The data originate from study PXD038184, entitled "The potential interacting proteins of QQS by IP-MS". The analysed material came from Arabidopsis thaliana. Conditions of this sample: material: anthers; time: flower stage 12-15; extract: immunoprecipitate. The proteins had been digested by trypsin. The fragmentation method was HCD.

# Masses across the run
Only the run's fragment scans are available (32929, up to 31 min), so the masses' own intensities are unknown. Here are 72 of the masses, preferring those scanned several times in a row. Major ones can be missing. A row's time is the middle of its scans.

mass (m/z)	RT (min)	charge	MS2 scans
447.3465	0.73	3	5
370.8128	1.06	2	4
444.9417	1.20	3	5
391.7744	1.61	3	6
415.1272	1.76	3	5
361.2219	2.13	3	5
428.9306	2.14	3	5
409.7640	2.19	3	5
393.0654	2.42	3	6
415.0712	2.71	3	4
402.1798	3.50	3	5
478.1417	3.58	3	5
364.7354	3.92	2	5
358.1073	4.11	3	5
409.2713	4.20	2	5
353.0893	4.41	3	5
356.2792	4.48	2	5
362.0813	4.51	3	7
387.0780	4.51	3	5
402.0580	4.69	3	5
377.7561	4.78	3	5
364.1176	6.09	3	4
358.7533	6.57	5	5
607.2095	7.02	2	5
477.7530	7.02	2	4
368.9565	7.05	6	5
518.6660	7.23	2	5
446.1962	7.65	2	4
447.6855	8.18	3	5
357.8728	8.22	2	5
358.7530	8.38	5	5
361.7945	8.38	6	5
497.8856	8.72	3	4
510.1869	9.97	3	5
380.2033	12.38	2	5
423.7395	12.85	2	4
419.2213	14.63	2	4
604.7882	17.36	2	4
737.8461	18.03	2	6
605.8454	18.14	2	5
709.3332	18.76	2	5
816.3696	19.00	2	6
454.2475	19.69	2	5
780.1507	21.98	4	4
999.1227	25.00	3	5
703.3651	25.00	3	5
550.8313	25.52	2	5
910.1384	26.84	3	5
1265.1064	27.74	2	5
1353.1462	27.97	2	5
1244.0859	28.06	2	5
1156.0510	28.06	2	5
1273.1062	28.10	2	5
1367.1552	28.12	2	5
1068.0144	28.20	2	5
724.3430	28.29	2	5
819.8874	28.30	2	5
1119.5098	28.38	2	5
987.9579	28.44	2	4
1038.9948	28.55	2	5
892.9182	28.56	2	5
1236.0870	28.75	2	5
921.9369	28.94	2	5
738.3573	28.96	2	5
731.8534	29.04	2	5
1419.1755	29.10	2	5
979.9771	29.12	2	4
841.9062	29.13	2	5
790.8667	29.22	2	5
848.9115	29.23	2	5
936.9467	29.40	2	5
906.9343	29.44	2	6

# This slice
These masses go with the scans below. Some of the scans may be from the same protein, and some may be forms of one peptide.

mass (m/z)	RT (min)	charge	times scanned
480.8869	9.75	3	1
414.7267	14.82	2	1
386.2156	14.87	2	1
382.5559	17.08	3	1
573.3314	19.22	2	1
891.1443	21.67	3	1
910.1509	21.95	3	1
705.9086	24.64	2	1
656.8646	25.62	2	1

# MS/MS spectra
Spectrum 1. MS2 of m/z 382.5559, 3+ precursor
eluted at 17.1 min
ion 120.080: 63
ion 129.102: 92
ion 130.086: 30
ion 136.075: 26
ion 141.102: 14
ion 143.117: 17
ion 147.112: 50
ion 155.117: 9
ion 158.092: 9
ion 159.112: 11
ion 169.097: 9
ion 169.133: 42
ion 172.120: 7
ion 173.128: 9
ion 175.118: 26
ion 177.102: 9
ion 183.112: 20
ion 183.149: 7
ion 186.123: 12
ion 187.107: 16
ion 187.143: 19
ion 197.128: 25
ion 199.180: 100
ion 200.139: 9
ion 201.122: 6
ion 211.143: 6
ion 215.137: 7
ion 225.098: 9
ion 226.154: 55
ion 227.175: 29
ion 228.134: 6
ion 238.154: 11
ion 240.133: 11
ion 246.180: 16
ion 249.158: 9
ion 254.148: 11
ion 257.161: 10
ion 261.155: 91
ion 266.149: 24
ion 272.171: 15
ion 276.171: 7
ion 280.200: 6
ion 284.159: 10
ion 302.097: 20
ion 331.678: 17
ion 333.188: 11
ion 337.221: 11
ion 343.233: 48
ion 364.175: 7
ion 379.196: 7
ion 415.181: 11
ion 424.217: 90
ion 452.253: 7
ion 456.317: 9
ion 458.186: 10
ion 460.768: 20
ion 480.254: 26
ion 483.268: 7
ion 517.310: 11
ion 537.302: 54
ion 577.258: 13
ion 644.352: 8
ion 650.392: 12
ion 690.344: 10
Marked peaks:
147.112 → y1
246.180 → y2
343.233 → y3
172.120 → y3++
456.317 → y4
276.171 → b2
577.258 → b4
690.344 → b5
129.102 → y1-H2O
130.086 → y1-NH3
120.080 → imm(F)
Peptide candidates: {"FKD(cam)EIIPVK": "long shot", "FKDE(cam)IIPVK": "long shot", "(cam)-FKDEIIPVK": "long shot"}
The peaks do not settle the modification site.
From: 3-ketoacyl-CoA thiolase 2, peroxisomal (PED1, Q56WD9), if the peptide is right

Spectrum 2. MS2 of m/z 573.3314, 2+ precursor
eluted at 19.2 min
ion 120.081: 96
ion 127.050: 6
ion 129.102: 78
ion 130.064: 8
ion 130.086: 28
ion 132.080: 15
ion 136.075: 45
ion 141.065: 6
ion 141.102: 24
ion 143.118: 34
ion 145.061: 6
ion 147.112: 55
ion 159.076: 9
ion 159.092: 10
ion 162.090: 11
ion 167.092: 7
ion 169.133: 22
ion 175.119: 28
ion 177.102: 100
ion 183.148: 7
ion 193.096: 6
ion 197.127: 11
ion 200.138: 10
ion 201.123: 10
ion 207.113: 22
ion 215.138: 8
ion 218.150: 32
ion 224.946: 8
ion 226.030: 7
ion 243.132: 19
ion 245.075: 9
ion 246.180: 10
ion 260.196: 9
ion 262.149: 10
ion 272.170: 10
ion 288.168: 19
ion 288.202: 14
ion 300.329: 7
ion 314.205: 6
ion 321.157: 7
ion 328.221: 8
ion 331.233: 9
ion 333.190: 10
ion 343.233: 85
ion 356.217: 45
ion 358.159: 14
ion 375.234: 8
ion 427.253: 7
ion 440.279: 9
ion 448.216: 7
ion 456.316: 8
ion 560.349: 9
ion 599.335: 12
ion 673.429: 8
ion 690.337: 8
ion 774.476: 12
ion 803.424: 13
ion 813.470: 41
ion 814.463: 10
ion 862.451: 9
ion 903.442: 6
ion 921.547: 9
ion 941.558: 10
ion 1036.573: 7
Marked peaks:
147.112 → y1
246.180 → y2
343.233 → y3
456.316 → y4
813.470 → y7
941.558 → y8
333.190 → b2
448.216 → b3
690.337 → b5
803.424 → b6
129.102 → y1-H2O
130.086 → y1-NH3
177.102 → a1
356.217 → int EII
358.159 → int DEI
120.081 → imm(F)
Peptide candidates: {"(cam)-FKDEIIPVK": "very likely"}
From: 3-ketoacyl-CoA thiolase 2, peroxisomal (PED1, Q56WD9)

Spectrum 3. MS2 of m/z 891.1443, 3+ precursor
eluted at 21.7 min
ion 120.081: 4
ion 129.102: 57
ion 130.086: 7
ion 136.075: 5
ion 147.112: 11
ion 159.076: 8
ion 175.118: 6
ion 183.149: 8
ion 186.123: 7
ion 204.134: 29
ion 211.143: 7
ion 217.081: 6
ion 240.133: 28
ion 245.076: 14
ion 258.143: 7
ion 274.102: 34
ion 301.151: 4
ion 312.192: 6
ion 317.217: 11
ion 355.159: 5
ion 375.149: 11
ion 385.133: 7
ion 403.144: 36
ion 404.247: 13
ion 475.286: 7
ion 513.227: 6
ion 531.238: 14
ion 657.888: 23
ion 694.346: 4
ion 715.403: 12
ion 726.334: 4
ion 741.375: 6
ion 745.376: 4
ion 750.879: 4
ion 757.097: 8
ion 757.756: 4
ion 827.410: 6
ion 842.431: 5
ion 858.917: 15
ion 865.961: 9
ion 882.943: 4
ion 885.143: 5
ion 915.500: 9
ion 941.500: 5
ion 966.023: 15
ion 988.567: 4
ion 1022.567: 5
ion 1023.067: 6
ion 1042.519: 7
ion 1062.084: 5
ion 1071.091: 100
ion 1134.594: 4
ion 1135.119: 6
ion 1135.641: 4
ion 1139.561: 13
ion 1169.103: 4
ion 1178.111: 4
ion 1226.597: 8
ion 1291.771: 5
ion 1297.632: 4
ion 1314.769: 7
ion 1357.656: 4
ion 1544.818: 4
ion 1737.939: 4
Marked peaks:
147.112 → y1
204.134 → y2
317.217 → y3
404.247 → y4
475.286 → y5
988.567 → y10
1314.769 → y13
657.888 → y13++
715.403 → y14++
1544.818 → y15
865.961 → y17++
915.500 → y18++
966.023 → y19++
1022.567 → y20++
1071.091 → y21++
159.076 → b2
274.102 → b3
403.144 → b4
531.238 → b5
741.375 → b7
842.431 → b8
941.500 → b9
1357.656 → b13
1042.519 → b20++
1134.594 → b22++
1178.111 → b23++
129.102 → y1-H2O
130.086 → y1-NH3
186.123 → y2-H2O
1062.084 → y21-H2O++
385.133 → b4-H2O
513.227 → b5-H2O
1169.103 → b23-H2O++
375.149 → a4
885.143 → prec-H2O+++
183.149 → int PI-CO
211.143 → int PI
217.081 → int DE-CO
240.133 → int EK-H2O
245.076 → int DE
258.143 → int EK
312.192 → int PIT
1023.067 → y20++ isotope
Peptide candidates: {"TGDEKPITVSVDDGIRPTTTLASLGK": "near certain"}
From: 3-ketoacyl-CoA thiolase 2, peroxisomal (PED1, Q56WD9)

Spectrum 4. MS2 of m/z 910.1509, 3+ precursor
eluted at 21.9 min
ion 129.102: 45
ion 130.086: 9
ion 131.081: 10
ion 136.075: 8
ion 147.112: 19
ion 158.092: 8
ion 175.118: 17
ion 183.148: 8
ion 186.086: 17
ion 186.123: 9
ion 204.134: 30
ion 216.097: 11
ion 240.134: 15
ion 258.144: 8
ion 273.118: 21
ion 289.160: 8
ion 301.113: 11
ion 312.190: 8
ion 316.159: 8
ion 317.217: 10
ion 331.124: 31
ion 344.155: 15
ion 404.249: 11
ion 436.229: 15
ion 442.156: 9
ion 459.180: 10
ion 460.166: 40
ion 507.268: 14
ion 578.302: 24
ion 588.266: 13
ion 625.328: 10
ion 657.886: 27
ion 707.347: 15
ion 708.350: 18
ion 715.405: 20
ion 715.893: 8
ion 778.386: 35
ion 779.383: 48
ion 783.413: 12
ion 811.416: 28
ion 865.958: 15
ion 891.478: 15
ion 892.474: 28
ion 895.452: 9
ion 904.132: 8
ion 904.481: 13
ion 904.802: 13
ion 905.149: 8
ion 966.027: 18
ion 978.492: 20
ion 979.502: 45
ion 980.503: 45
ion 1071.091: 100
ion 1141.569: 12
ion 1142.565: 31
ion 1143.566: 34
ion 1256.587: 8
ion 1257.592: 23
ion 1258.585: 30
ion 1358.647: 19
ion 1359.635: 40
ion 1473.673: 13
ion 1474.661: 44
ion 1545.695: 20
Marked peaks:
147.112 → y1
204.134 → y2
317.217 → y3
404.249 → y4
657.886 → y13++
715.405 → y14++
865.958 → y17++
966.027 → y19++
1071.091 → y21++
216.097 → b2
331.124 → b3
460.166 → b4
588.266 → b5
129.102 → y1-H2O
130.086 → y1-NH3
186.123 → y2-H2O
442.156 → b4-H2O
980.503 → b9-H2O
131.081 → a1
240.134 → int SLG-H2O
258.144 → int SLG
312.190 → int PIT
Peptide candidates: {"(cam)-TGDEKPITVSVDDGIRPTTTLASLGK": "long shot"}
From: 3-ketoacyl-CoA thiolase 2, peroxisomal (PED1, Q56WD9), if the peptide is right

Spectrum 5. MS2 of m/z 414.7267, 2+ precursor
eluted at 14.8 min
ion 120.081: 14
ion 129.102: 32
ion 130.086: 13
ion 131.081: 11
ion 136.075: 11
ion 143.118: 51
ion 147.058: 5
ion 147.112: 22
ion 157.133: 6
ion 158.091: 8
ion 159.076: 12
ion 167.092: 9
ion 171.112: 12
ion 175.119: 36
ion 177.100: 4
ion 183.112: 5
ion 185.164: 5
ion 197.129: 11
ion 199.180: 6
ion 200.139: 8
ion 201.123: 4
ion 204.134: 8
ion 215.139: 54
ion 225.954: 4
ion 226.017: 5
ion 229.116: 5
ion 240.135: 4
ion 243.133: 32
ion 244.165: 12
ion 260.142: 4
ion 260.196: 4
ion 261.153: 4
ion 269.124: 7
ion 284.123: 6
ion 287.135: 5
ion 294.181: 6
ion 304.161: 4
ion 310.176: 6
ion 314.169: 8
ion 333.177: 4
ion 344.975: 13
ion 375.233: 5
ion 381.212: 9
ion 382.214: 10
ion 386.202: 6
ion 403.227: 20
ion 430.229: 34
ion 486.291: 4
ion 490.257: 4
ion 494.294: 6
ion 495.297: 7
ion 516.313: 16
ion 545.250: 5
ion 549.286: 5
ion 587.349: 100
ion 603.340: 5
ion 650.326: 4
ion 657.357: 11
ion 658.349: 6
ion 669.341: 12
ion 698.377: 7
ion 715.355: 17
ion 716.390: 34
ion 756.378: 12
Marked peaks:
147.112 → y1
333.177 → y2
430.229 → y3
545.250 → y4
658.349 → y5
715.355 → y6
171.112 → b2
129.102 → y1-H2O
130.086 → y1-NH3
381.212 → b4-H2O
143.118 → a2
Peptide candidates: {"LGLDPE(cam)K": "likely"}
From: 3-ketoacyl-CoA thiolase 2, peroxisomal (PED1, Q56WD9) (or a close relative), if the peptide is right

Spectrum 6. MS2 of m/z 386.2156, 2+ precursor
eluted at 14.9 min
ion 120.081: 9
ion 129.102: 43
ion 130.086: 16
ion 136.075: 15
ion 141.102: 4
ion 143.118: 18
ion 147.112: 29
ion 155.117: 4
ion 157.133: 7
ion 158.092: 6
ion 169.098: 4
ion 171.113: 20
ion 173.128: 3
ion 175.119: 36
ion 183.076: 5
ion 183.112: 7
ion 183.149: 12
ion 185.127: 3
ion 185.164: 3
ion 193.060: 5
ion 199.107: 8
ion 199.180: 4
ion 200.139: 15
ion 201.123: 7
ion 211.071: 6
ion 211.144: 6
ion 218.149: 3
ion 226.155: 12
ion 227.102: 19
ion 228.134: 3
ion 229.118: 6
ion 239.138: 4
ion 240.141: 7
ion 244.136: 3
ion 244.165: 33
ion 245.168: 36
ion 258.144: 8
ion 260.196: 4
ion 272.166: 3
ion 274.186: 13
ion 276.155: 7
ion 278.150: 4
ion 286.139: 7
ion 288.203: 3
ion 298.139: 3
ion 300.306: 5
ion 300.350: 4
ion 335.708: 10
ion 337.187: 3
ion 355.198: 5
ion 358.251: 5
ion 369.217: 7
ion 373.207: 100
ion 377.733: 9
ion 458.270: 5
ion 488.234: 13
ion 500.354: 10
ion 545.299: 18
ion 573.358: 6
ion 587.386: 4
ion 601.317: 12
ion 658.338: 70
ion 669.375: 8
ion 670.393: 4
Marked peaks:
147.112 → y1
276.155 → y2
373.207 → y3
488.234 → y4
601.317 → y5
658.338 → y6
171.113 → b2
129.102 → y1-H2O
130.086 → y1-NH3
258.144 → y2-H2O
355.198 → y3-H2O
143.118 → a2
286.139 → int GLD
Peptide candidates: {"LGLDPEK": "near certain"}
From: 3-ketoacyl-CoA thiolase 2, peroxisomal (PED1, Q56WD9) (or a close relative)

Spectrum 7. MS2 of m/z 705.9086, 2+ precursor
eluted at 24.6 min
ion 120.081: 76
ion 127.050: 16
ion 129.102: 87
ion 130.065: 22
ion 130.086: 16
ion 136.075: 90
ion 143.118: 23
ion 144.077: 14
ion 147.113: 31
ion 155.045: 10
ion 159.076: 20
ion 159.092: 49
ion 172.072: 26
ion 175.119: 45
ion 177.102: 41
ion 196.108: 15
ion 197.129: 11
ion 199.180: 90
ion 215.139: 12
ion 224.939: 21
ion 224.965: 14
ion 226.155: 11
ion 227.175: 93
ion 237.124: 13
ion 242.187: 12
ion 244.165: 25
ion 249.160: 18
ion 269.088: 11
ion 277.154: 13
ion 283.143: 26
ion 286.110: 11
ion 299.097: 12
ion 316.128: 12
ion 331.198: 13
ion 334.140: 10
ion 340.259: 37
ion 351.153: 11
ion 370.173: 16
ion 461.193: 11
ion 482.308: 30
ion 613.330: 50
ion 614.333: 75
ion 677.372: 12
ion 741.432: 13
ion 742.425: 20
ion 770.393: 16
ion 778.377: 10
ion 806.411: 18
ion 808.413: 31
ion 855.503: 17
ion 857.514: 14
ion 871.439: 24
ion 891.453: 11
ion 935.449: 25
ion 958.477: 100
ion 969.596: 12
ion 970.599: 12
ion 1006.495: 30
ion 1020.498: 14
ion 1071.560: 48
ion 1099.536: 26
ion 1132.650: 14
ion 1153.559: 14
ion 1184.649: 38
Marked peaks:
175.119 → y1
482.308 → y4
770.393 → y6
871.439 → y7
958.477 → y8
1071.560 → y9
1184.649 → y10
227.175 → b2
340.259 → b3
199.180 → a2
Peptide candidates: {"LILISTNC(pam)PPLR": "likely"}
From: Large ribosomal subunit protein eL30y (RPL30B, Q8VZ19), if the peptide is right

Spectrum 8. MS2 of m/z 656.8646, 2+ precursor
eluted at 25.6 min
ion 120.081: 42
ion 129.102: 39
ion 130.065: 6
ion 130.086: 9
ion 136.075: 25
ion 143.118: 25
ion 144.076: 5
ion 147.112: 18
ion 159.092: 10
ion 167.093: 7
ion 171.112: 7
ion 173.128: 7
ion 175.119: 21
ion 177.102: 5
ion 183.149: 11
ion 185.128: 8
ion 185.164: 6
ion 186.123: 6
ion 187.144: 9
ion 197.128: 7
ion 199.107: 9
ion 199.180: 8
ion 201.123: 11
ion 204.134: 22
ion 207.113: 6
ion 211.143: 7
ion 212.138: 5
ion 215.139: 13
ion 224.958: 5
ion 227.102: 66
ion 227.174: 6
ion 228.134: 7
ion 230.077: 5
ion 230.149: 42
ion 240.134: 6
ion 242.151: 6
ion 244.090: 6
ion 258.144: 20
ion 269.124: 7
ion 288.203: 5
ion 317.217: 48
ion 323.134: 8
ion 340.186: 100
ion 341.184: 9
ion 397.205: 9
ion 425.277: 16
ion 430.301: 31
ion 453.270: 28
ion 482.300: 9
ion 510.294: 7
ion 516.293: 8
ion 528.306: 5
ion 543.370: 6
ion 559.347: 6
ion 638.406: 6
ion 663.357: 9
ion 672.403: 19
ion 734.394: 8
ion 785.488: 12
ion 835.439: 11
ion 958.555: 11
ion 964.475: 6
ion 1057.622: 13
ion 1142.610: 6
Marked peaks:
175.119 → y1
288.203 → y2
672.403 → y6
785.488 → y7
1142.610 → y10
171.112 → b2
143.118 → a2
Peptide candidates: {"GINDQIEAAILR": "very likely"}
From: Very-long-chain aldehyde decarbonylase CER3 (CER3, Q8H1Z0)

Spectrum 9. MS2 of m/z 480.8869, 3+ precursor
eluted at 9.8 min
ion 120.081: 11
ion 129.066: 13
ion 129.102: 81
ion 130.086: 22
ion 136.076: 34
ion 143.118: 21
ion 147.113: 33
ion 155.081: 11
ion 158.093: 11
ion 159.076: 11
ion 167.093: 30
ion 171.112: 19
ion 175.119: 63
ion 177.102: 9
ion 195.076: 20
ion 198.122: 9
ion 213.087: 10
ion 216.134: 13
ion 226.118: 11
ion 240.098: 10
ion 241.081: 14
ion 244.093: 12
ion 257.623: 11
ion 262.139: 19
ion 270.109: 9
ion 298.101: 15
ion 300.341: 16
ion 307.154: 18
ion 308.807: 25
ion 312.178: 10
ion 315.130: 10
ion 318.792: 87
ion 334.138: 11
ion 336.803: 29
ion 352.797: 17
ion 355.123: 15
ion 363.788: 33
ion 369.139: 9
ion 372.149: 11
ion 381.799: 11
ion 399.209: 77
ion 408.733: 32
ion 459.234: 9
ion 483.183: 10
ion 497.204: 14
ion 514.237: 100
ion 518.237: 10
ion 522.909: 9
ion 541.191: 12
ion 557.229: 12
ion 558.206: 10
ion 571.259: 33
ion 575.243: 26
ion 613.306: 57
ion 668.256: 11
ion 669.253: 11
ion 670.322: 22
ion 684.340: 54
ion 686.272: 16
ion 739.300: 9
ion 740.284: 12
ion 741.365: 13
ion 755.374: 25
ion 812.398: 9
Marked peaks:
175.119 → y1
312.178 → y2
399.209 → y3
514.237 → y4
257.623 → y4++
613.306 → y5
307.154 → y5++
684.340 → y6
755.374 → y7
558.206 → b4
686.272 → b5
158.093 → y1-NH3
497.204 → y4-NH3
240.098 → b2-H2O
241.081 → b2-NH3
369.139 → b3-NH3
541.191 → b4-NH3
668.256 → b5-H2O
669.253 → b5-NH3
739.300 → b6-H2O
740.284 → b6-NH3
372.149 → int D(cam)QA
Peptide candidates: {"QEQD(cam)QAAVDSHR": "toss-up", "(cam)-QEQDQAAVDSHR": "long shot", "QE(cam)QDQAAVDSHR": "long shot"}
The peaks do not settle the modification site.
From: 3-ketoacyl-CoA thiolase 2, peroxisomal (PED1, Q56WD9), if the peptide is right

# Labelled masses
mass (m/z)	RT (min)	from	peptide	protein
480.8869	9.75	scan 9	QEQD(cam)QAAVDSHR (uncertain)	PED1, if the peptide is right
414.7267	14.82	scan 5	LGLDPE(cam)K (uncertain)	PED1 (or a close relative), if the peptide is right
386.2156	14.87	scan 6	LGLDPEK	PED1 (or a close relative)
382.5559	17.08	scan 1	FKD(cam)EIIPVK (only a guess)	PED1, if the peptide is right
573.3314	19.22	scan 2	(cam)-FKDEIIPVK	PED1
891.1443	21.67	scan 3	TGDEKPITVSVDDGIRPTTTLASLGK	PED1
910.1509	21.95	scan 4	(cam)-TGDEKPITVSVDDGIRPTTTLASLGK (only a guess)	PED1, if the peptide is right
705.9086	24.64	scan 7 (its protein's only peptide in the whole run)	LILISTNC(pam)PPLR (uncertain)	RPL30B, if the peptide is right (rests on one peptide)
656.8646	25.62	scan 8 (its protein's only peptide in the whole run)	GINDQIEAAILR	CER3 (rests on one peptide)

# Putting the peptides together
- Scans 2, 3 and 6: 3 peptides of 3-ketoacyl-CoA thiolase 2, peroxisomal (PED1, Q56WD9). These scans cover residues 234-242, 250-275 and 375-381 of its 462 residues. 1 of the peptides could also come from a close relative. Scans 1, 4, 5 and 9 may belong here too.